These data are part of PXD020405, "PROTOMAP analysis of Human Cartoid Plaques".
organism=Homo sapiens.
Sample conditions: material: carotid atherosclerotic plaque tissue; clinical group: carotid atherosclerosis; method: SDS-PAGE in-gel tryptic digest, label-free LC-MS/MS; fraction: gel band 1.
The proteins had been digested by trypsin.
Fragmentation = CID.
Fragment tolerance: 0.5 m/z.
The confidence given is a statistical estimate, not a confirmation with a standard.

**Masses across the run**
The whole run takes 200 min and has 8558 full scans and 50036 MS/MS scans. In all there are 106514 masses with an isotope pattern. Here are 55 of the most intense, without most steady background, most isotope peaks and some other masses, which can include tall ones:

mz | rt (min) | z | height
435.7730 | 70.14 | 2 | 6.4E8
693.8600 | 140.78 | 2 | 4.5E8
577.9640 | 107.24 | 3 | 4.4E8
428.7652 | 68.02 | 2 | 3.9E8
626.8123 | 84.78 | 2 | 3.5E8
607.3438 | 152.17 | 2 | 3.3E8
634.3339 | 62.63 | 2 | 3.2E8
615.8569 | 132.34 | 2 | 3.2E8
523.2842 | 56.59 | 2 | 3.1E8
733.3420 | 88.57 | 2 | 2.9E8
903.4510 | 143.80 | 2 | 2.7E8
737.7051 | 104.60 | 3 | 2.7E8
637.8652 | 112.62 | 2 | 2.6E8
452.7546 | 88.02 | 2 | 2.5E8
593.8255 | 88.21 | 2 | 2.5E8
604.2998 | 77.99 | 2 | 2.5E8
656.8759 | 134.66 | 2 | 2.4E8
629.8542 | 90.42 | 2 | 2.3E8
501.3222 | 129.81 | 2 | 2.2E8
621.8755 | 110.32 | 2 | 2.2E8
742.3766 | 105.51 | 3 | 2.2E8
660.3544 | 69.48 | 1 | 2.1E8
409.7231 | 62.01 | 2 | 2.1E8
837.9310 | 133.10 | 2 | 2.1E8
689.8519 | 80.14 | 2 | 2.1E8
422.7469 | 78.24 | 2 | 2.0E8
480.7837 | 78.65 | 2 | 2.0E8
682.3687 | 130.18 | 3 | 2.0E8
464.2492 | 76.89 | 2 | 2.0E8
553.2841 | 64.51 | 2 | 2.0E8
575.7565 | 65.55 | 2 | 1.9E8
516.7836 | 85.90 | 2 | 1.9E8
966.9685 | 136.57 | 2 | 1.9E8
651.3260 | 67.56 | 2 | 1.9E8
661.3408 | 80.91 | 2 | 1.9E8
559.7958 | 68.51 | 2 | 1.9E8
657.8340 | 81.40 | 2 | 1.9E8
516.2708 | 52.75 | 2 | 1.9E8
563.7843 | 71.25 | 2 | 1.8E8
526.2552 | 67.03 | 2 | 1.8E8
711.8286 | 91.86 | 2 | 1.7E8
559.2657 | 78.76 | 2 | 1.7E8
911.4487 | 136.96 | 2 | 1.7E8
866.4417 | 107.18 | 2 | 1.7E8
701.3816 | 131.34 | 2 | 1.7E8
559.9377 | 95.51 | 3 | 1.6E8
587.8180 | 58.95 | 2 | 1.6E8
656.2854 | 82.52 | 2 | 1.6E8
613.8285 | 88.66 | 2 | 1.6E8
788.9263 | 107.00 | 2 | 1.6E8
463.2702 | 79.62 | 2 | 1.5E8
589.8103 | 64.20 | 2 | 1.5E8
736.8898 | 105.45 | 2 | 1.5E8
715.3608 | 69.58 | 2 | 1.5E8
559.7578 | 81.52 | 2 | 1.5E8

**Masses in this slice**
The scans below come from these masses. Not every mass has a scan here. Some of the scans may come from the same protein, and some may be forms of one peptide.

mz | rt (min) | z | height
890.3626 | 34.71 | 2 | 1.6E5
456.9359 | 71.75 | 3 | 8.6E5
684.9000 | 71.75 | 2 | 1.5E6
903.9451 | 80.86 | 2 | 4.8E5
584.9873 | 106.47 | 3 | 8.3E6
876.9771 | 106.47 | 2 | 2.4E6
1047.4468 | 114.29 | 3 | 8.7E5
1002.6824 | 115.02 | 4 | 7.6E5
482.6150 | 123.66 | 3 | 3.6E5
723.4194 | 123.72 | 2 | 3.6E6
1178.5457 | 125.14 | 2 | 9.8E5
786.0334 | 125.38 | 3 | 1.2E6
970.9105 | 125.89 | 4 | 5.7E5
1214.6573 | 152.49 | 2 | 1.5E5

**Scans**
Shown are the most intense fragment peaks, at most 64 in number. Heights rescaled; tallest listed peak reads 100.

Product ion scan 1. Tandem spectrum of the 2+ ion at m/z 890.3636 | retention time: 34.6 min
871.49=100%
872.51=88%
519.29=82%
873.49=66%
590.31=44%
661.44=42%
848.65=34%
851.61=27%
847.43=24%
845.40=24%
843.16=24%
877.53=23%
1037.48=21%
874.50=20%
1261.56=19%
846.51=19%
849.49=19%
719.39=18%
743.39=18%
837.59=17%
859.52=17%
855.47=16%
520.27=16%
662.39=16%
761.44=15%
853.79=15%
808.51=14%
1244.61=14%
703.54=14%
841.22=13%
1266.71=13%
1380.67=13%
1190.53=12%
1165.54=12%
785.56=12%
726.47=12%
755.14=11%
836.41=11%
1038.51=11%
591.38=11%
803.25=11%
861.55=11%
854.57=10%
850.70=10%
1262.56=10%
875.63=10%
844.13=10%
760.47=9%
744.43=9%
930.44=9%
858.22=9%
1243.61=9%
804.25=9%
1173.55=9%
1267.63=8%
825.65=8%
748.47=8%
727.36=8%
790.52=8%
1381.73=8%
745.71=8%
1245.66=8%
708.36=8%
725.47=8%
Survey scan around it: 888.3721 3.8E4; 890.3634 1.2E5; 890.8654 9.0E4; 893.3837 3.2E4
Fragment annotation: [(519.29, "y4"), (590.31, "y5 +A"), (719.39, "y6 +E"), (790.52, "y7 +A"), (877.53, "y8 +S"), (1037.48, "y9 +C[Carbamidomethyl]"), (1165.54, "y10 +Q"), (1266.71, "y11 +T"), (1380.67, "y12 +N"), (743.39, "b6"), (1190.53, "b10"), (1261.56, "b11 +A"), (1243.61, "b11-H2O"), (520.27, "y4 isotope"), (591.38, "y5 isotope"), (744.43, "b6 isotope"), (1038.51, "y9 isotope"), (1262.56, "b11 isotope"), (1267.63, "y11 isotope"), (1381.73, "y12 isotope")]
Match: C[Propionamide]PQNTQC[Carbamidomethyl]SAEAPSC[Carbamidomethyl]R (prob. 90%)

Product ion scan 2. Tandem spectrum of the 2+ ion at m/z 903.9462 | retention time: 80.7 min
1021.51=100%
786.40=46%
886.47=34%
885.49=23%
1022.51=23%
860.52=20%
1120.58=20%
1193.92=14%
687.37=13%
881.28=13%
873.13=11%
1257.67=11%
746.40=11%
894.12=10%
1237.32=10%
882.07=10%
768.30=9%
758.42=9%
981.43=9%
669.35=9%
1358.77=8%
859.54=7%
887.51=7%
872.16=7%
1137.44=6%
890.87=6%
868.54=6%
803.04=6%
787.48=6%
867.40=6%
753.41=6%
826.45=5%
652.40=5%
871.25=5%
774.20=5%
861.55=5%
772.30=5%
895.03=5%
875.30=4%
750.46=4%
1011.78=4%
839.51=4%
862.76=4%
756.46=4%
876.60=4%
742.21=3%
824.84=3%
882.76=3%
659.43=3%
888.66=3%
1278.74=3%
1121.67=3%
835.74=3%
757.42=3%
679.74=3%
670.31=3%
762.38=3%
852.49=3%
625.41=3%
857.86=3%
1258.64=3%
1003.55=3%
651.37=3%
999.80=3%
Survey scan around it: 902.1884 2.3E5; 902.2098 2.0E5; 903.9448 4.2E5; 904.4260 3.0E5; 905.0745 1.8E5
Fragment annotation: [(750.46, "y7"), (1021.51, "y9 +PC[Propionamide]"), (1120.58, "y10 +V"), (1257.67, "y11 +H"), (1358.77, "y12 +T"), (687.37, "b6"), (786.40, "b7 +V"), (1003.55, "y9-H2O"), (669.35, "b6-H2O"), (768.30, "b7-H2O"), (659.43, "a6"), (758.42, "a7"), (670.31, "b6-H2O isotope"), (787.48, "b7 isotope"), (1022.51, "y9 isotope"), (1121.67, "y10 isotope"), (1258.64, "y11 isotope")]
Match: TTFVTHVPC[Propionamide]TSC[Carbamidomethyl]AAIK (prob. 40%)

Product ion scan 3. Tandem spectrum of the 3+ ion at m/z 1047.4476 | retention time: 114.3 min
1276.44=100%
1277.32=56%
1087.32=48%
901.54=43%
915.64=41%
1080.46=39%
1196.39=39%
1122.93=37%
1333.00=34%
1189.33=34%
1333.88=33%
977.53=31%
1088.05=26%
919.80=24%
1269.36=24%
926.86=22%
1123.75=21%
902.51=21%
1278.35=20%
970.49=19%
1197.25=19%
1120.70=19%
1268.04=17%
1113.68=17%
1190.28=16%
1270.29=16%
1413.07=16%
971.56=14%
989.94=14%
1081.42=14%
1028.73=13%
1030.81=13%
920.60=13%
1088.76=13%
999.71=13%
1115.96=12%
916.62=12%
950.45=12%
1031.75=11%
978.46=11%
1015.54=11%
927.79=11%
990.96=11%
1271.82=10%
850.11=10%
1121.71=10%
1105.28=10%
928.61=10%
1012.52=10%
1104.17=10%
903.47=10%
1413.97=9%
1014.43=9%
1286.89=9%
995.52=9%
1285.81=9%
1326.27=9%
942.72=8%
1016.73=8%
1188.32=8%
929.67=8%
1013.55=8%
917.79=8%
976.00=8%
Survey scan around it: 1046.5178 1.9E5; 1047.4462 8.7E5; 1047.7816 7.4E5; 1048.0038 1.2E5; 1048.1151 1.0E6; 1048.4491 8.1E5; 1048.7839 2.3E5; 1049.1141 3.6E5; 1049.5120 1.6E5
Fragment annotation: [(901.54, "y7"), (1014.43, "y8 +L"), (1271.82, "y10 +QE"), (1080.46, "y18++"), (1189.33, "y20++ +FA"), (1276.44, "y21++ +C[Propionamide]"), (1333.00, "y22++ +L"), (999.71, "b18++"), (1120.70, "b20++ +EL"), (902.51, "y7 isotope")]
Match: GDGSC[Carbamidomethyl]LC[Propionamide]FAGYTGPHC[Carbamidomethyl]DQELPVC[Carbamidomethyl]QELR (prob. 35%)

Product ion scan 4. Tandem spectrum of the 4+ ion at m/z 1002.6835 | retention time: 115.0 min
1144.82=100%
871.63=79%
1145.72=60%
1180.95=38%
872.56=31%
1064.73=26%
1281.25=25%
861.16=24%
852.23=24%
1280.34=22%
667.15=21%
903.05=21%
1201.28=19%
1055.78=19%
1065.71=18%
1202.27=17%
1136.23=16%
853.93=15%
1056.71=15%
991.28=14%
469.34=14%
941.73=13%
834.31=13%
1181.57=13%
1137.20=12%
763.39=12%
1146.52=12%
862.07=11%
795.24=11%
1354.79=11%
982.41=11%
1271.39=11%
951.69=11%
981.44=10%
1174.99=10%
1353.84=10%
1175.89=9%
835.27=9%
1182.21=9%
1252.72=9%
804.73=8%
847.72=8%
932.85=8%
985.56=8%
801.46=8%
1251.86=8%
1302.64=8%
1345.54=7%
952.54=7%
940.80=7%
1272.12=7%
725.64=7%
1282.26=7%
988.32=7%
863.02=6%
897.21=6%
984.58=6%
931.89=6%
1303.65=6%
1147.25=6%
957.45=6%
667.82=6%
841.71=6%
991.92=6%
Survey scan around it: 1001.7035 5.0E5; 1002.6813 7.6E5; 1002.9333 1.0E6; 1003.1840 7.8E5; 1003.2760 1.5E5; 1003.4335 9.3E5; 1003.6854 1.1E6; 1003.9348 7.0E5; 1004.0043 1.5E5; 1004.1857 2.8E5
Fragment annotation: [(763.39, "y6"), (957.45, "y8 +GH"), (871.63, "y17++"), (951.69, "y18++ +C[Carbamidomethyl]"), (667.15, "y19+++ +P"), (1064.73, "y20++ +E"), (1144.82, "y21++ +C[Carbamidomethyl]"), (1201.28, "y22++ +L"), (1251.86, "y23++ +T"), (1280.34, "y24++ +G"), (853.93, "y24+++"), (1353.84, "y25++ +F"), (903.05, "y25+++"), (1180.95, "y32+++"), (469.34, "b4"), (1302.64, "b11"), (861.16, "b15++")]
Match: KIQVPDC[Carbamidomethyl]C[Carbamidomethyl]PGFFGTLC[Carbamidomethyl]EPC[Carbamidomethyl]PGGLGGVC[Carbamidomethyl]SGHGQC[Carbamidomethyl]QDR (prob. 90%)

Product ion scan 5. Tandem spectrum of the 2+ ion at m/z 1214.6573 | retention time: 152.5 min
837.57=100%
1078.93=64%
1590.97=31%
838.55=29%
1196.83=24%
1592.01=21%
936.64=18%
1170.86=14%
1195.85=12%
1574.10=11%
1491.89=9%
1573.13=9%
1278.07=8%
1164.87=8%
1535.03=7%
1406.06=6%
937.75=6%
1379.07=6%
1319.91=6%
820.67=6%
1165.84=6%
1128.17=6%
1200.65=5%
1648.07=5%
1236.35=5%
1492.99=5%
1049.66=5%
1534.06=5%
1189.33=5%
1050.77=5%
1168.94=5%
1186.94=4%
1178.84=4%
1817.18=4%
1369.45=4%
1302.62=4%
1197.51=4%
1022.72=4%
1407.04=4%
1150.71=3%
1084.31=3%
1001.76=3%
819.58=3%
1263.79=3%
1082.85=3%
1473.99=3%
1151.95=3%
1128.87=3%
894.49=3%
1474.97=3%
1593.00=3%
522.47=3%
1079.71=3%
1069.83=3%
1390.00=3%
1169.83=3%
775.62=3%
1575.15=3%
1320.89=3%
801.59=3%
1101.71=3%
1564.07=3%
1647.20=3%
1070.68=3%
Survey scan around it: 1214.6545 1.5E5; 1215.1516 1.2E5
Fragment annotation: [(522.47, "y4"), (837.57, "y7 +PAF"), (936.64, "y8 +V"), (1049.66, "y9 +L"), (1164.87, "y10 +D"), (1278.07, "y11 +L"), (1406.06, "y12 +Q"), (1534.06, "y13 +Q"), (1647.20, "y14 +L"), (1817.18, "y16 +GL"), (1001.76, "y18++ +GQ"), (1078.93, "y20++ +PG"), (894.49, "b10"), (1022.72, "b11 +Q"), (1150.71, "b12 +Q"), (1263.79, "b13 +L"), (1491.89, "b15 +DL"), (1590.97, "b16 +V"), (819.58, "y7-H2O"), (820.67, "y7-NH3"), (1473.99, "b15-H2O"), (1573.13, "b16-H2O"), (1574.10, "b16-NH3"), (838.55, "y7 isotope"), (937.75, "y8 isotope"), (1165.84, "y10 isotope"), (1407.04, "y12 isotope"), (1492.99, "b15 isotope"), (1575.15, "b16-NH3 isotope"), (1592.01, "b16 isotope")]
Match: GDVPGGQGLLQQLDLVPAFSLFR via the M+1 peak (prob. 99%)

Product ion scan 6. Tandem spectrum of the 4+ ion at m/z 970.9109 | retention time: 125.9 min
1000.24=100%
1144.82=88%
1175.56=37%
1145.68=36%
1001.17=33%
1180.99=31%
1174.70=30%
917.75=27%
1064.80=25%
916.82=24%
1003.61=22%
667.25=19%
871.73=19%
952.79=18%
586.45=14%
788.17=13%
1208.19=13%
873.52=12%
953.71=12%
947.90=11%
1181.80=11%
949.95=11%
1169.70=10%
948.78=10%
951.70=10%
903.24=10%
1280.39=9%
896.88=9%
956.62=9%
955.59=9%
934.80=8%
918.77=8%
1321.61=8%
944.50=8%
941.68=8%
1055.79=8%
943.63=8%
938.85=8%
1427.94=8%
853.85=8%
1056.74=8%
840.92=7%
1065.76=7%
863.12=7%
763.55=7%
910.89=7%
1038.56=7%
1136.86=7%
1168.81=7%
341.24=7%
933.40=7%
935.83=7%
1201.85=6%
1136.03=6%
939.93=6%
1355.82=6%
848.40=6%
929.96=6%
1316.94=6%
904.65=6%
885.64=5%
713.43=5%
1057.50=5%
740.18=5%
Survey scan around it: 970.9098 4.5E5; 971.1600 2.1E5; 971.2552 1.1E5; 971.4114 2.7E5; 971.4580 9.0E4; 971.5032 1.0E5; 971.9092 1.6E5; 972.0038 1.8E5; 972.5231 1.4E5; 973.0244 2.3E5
Fragment annotation: [(871.73, "y17++"), (1000.24, "y19++ +PC[Carbamidomethyl]"), (667.25, "y19+++"), (1064.80, "y20++ +E"), (1144.82, "y21++ +C[Carbamidomethyl]"), (853.85, "y24+++ +GTL"), (341.24, "b3 +IQV"), (713.43, "b6 +PDC[Carbamidomethyl]"), (873.52, "b7 +C[Carbamidomethyl]"), (1321.61, "b11"), (1175.56, "b21++"), (951.70, "y18++ or y26+++"), (1174.70, "b10 or y32-H2O+++"), (1280.39, "y24++ or b24-H2O++")]
Match: IQVPDC[Carbamidomethyl]C[Carbamidomethyl]PGFFGTLC[Carbamidomethyl]EPC[Carbamidomethyl]PGGLGGVC[Carbamidomethyl]SGHGQC[Carbamidomethyl]QDR via the M+1 peak (prob. 80%)

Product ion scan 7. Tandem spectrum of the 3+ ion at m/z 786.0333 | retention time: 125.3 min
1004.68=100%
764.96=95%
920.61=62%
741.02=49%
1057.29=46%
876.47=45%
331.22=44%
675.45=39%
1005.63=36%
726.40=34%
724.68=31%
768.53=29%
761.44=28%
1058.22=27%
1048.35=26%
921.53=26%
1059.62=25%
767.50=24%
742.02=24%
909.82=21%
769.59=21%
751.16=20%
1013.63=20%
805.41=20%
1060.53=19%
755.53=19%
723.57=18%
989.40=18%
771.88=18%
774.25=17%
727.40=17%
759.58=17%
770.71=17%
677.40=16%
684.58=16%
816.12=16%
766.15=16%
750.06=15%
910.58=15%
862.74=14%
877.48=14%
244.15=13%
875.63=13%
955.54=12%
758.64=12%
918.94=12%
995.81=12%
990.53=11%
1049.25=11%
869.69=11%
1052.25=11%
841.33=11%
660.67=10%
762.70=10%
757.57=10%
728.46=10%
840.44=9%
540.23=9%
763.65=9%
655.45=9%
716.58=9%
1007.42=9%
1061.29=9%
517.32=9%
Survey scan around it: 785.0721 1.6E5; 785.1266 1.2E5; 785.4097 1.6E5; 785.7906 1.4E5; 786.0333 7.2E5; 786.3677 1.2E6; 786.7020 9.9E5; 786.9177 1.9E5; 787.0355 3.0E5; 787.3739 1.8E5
Fragment annotation: [(244.15, "y2 +PK"), (331.22, "y3 +S"), (517.32, "y5 +SV"), (677.40, "y6 +C[Carbamidomethyl]"), (805.41, "y7 +Q"), (876.47, "y8 +A"), (675.45, "y12++"), (816.12, "y15++ +PSP"), (540.23, "b5"), (726.40, "b6 +W"), (1007.42, "b9 +PSP"), (684.58, "b12++ +C[Carbamidomethyl]SL"), (741.02, "b13++ +L"), (840.44, "b15++ +AQ"), (920.61, "b16++ +C[Carbamidomethyl]"), (1013.63, "b18++ +SV"), (1057.29, "b19++ +S"), (1004.68, "b18-H2O++"), (767.50, "y14++ or b14-H2O++"), (727.40, "b6 isotope"), (877.48, "y8 isotope")]
Match: APNPC[Carbamidomethyl]WPSPC[Carbamidomethyl]SLLAQC[Carbamidomethyl]SVSPK (prob. 99%)

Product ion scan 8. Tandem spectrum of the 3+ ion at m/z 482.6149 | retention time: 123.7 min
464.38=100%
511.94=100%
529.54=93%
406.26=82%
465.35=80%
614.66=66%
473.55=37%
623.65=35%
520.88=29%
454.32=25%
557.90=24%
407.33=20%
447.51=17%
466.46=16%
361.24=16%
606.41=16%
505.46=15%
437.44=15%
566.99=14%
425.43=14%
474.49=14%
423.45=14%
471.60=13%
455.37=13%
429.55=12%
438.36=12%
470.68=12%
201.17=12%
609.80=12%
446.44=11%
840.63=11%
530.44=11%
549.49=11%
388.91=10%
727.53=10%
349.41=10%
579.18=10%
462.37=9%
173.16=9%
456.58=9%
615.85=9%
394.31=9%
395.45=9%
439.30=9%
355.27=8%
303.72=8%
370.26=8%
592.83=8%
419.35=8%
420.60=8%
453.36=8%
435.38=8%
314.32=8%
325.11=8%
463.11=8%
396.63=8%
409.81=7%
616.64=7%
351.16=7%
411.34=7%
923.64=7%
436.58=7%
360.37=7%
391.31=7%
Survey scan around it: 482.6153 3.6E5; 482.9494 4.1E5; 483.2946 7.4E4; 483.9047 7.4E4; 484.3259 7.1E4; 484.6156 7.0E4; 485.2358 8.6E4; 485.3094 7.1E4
Fragment annotation: [(349.41, "y3 +SSR"), (406.26, "y4 +G"), (505.46, "y5 +V"), (606.41, "y6 +T"), (360.37, "y7++ +L"), (409.81, "y8++ +V"), (566.99, "y12++"), (623.65, "y13++ +I"), (201.17, "b2 +SL"), (314.32, "b3 +I"), (727.53, "b8"), (840.63, "b9 +L"), (471.60, "b10++ +T"), (520.88, "b11++ +V"), (549.49, "b12++ +G"), (592.83, "b13++ +S"), (529.54, "y11-H2O++"), (614.66, "y13-H2O++"), (923.64, "b10-H2O"), (511.94, "b11-H2O++"), (173.16, "a2"), (407.33, "y4 isotope")]
Match: SLIGLSGVLTVGSSR (prob. 99%)

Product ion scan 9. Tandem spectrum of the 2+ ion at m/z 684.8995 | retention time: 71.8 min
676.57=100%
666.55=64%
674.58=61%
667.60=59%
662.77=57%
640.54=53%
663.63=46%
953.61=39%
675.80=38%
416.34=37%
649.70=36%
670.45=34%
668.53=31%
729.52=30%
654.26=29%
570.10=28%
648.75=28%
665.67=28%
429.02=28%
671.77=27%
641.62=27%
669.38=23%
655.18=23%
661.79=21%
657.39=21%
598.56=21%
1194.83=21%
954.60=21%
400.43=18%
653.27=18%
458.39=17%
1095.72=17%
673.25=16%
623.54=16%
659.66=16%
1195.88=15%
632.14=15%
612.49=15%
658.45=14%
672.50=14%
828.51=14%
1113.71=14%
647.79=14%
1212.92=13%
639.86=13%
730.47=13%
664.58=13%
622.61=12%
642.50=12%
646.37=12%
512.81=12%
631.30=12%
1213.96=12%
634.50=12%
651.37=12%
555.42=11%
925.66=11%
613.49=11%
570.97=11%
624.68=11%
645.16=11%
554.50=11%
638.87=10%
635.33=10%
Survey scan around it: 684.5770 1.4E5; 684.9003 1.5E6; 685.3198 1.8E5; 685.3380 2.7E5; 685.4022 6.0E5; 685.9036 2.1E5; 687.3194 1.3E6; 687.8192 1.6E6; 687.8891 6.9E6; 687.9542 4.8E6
Fragment annotation: [(416.34, "y4"), (729.52, "y7 +PSE"), (828.51, "y8 +V"), (1113.71, "y11 +TAL"), (1212.92, "y12 +V"), (640.54, "b6"), (953.61, "b9 +PSE"), (1095.72, "b11 +AA"), (1194.83, "b12 +V"), (623.54, "b6-NH3"), (400.43, "a4"), (641.62, "b6 isotope"), (730.47, "y7 isotope"), (954.60, "b9 isotope"), (1195.88, "b12 isotope"), (1213.96, "y12 isotope")]
Match: RVTALVPSEAAVR (prob. 99%)

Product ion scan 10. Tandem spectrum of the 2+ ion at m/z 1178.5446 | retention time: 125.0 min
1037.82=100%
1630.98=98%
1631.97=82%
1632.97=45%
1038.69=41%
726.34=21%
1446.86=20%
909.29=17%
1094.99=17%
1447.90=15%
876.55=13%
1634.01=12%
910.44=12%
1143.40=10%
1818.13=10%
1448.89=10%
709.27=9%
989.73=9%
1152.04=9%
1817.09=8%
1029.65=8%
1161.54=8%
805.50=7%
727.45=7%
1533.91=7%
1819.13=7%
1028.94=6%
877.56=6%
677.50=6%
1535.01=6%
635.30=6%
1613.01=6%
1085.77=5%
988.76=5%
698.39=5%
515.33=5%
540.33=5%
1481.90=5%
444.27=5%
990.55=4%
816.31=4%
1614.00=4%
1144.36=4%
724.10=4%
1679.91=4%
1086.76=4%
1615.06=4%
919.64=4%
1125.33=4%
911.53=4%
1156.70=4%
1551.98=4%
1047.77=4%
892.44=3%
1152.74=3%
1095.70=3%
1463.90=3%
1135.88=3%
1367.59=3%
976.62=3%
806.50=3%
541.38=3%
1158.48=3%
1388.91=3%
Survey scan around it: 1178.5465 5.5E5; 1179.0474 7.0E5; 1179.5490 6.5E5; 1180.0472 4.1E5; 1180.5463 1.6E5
The same neutral mass as scan 7, at another charge and at about the same time. The peaks in common include that scan's b5, b6, y6 and y8.
Fragment annotation: [(677.50, "y6"), (876.55, "y8 +AQ"), (989.73, "y9 +L"), (1446.86, "y13"), (724.10, "y13++"), (1630.98, "y15 +PS"), (1817.09, "y16 +W"), (909.29, "y16++"), (1037.82, "y18++ +PC[Carbamidomethyl]"), (1094.99, "y19++ +N"), (1143.40, "y20++ +P"), (540.33, "b5"), (726.34, "b6 +W"), (1367.59, "b12"), (1551.98, "b14 +LA"), (1679.91, "b15 +Q"), (1613.01, "y15-H2O"), (709.27, "b6-NH3"), (892.44, "b8-H2O"), (1463.90, "b13-NH3"), (698.39, "a6"), (727.45, "b6 isotope"), (877.56, "y8 isotope"), (1447.90, "y13 isotope"), (1631.97, "y15 isotope"), (1818.13, "y16 isotope")]
Match: APNPC[Carbamidomethyl]WPSPC[Carbamidomethyl]SLLAQC[Carbamidomethyl]SVSPK (prob. 99%)

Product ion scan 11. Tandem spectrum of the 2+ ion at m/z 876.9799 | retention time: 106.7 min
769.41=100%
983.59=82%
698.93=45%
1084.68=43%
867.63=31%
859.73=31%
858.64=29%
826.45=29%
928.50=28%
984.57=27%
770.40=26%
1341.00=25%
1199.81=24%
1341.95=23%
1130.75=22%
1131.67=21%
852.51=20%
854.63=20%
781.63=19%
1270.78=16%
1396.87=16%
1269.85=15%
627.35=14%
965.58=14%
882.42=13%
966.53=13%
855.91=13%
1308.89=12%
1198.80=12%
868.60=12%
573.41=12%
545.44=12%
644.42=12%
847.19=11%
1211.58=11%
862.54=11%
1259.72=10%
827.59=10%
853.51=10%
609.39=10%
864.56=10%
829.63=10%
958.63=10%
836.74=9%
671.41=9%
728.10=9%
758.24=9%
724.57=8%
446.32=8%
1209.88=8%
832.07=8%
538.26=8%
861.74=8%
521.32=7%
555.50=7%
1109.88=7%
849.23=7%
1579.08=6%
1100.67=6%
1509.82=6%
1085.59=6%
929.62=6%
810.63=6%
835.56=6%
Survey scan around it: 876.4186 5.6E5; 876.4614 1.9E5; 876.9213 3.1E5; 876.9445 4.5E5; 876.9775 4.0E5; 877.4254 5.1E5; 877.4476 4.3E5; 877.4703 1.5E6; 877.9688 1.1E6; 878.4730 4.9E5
Fragment annotation: [(446.32, "y4"), (545.44, "y5 +V"), (644.42, "y6 +V"), (781.63, "y7 +H"), (928.50, "y8 +F"), (1084.68, "y10 +GV"), (1198.80, "y11 +N"), (1269.85, "y12 +A"), (1341.00, "y13 +A"), (555.50, "b6"), (1109.88, "b11"), (1579.08, "b16"), (538.26, "b6-NH3"), (867.63, "p-H2O++"), (929.62, "y8 isotope"), (1085.59, "y10 isotope"), (1341.95, "y13 isotope")]
Match: ANNIAANGVFHVVTGLR (prob. 99%)

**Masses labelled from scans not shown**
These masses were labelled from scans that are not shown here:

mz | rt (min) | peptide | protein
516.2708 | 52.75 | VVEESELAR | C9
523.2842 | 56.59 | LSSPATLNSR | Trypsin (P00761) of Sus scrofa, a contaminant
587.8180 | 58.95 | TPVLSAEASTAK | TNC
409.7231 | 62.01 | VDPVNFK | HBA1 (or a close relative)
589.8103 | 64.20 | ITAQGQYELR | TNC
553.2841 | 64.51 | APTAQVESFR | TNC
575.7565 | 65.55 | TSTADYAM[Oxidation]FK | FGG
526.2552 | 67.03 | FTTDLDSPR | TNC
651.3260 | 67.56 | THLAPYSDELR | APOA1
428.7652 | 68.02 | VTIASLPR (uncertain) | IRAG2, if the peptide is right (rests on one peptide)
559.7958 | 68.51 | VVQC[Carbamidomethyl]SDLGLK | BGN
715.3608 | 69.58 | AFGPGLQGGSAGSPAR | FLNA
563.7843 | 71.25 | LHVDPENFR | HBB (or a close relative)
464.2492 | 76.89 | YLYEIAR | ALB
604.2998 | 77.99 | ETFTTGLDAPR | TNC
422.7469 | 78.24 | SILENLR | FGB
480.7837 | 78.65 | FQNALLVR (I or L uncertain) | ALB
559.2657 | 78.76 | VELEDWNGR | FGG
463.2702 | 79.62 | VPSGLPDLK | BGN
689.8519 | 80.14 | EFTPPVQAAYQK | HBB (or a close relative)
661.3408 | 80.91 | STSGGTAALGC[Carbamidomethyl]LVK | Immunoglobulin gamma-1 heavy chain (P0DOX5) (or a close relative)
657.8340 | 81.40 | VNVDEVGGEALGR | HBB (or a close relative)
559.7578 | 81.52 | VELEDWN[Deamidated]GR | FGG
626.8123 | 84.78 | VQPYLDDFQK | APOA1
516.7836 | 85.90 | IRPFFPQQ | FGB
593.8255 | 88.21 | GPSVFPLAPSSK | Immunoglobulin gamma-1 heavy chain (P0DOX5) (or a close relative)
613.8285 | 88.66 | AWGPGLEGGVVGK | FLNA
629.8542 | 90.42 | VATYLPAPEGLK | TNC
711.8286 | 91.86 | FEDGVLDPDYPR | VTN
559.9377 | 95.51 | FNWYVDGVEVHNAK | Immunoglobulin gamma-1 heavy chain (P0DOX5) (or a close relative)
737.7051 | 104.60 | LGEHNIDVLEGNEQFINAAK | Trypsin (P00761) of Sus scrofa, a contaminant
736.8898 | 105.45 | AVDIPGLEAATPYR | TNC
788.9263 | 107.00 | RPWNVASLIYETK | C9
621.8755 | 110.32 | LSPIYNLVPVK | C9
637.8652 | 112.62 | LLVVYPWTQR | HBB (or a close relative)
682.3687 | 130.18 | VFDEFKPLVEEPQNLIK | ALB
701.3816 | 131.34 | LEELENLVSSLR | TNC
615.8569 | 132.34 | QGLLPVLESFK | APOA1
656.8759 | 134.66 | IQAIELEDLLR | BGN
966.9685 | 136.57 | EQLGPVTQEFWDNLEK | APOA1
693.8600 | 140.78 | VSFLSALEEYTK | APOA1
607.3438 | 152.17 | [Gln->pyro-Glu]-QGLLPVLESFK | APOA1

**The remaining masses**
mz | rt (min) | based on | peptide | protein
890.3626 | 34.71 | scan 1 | C[Propionamide]PQNTQC[Carbamidomethyl]SAEAPSC[Carbamidomethyl]R | STAB1
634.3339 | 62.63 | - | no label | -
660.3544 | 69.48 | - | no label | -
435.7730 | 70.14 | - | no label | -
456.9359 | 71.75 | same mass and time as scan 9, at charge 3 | RVTALVPSEAAVR | STAB1
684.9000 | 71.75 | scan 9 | RVTALVPSEAAVR | STAB1
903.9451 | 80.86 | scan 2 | TTFVTHVPC[Propionamide]TSC[Carbamidomethyl]AAIK (only a guess) | STAB1, if the peptide is right
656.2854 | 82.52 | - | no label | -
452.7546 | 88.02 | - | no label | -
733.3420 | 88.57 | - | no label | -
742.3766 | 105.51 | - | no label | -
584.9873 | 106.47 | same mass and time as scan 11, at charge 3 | ANNIAANGVFHVVTGLR | STAB1
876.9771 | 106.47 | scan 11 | ANNIAANGVFHVVTGLR | STAB1
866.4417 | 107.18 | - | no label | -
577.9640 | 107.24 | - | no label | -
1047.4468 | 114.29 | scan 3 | GDGSC[Carbamidomethyl]LC[Propionamide]FAGYTGPHC[Carbamidomethyl]DQELPVC[Carbamidomethyl]QELR (only a guess) | STAB1, if the peptide is right
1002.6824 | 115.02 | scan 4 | KIQVPDC[Carbamidomethyl]C[Carbamidomethyl]PGFFGTLC[Carbamidomethyl]EPC[Carbamidomethyl]PGGLGGVC[Carbamidomethyl]SGHGQC[Carbamidomethyl]QDR | STAB1
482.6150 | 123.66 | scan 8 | SLIGLSGVLTVGSSR | STAB1
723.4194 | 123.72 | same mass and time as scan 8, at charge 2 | SLIGLSGVLTVGSSR | STAB1
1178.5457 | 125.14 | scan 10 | APNPC[Carbamidomethyl]WPSPC[Carbamidomethyl]SLLAQC[Carbamidomethyl]SVSPK | STAB1
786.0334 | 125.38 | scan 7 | APNPC[Carbamidomethyl]WPSPC[Carbamidomethyl]SLLAQC[Carbamidomethyl]SVSPK | STAB1
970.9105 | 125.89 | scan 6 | IQVPDC[Carbamidomethyl]C[Carbamidomethyl]PGFFGTLC[Carbamidomethyl]EPC[Carbamidomethyl]PGGLGGVC[Carbamidomethyl]SGHGQC[Carbamidomethyl]QDR via the M+1 peak (uncertain) | STAB1, if the peptide is right
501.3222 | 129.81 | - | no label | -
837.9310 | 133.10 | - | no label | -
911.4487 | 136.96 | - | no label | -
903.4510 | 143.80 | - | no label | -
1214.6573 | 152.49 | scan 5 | GDVPGGQGLLQQLDLVPAFSLFR via the M+1 peak | STAB1

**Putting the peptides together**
- Scans 1, 4, 5, 7, 8, 9, 10 and 11: 7 peptides of Stabilin-1 (STAB1, Q9NY15). These scans cover residues 204-218, 232-252, 478-494, 1020-1032, 1123-1145, 1245-1259 and 1314-1349 of its 2570 residues. Scans 2, 3 and 6 may belong here too.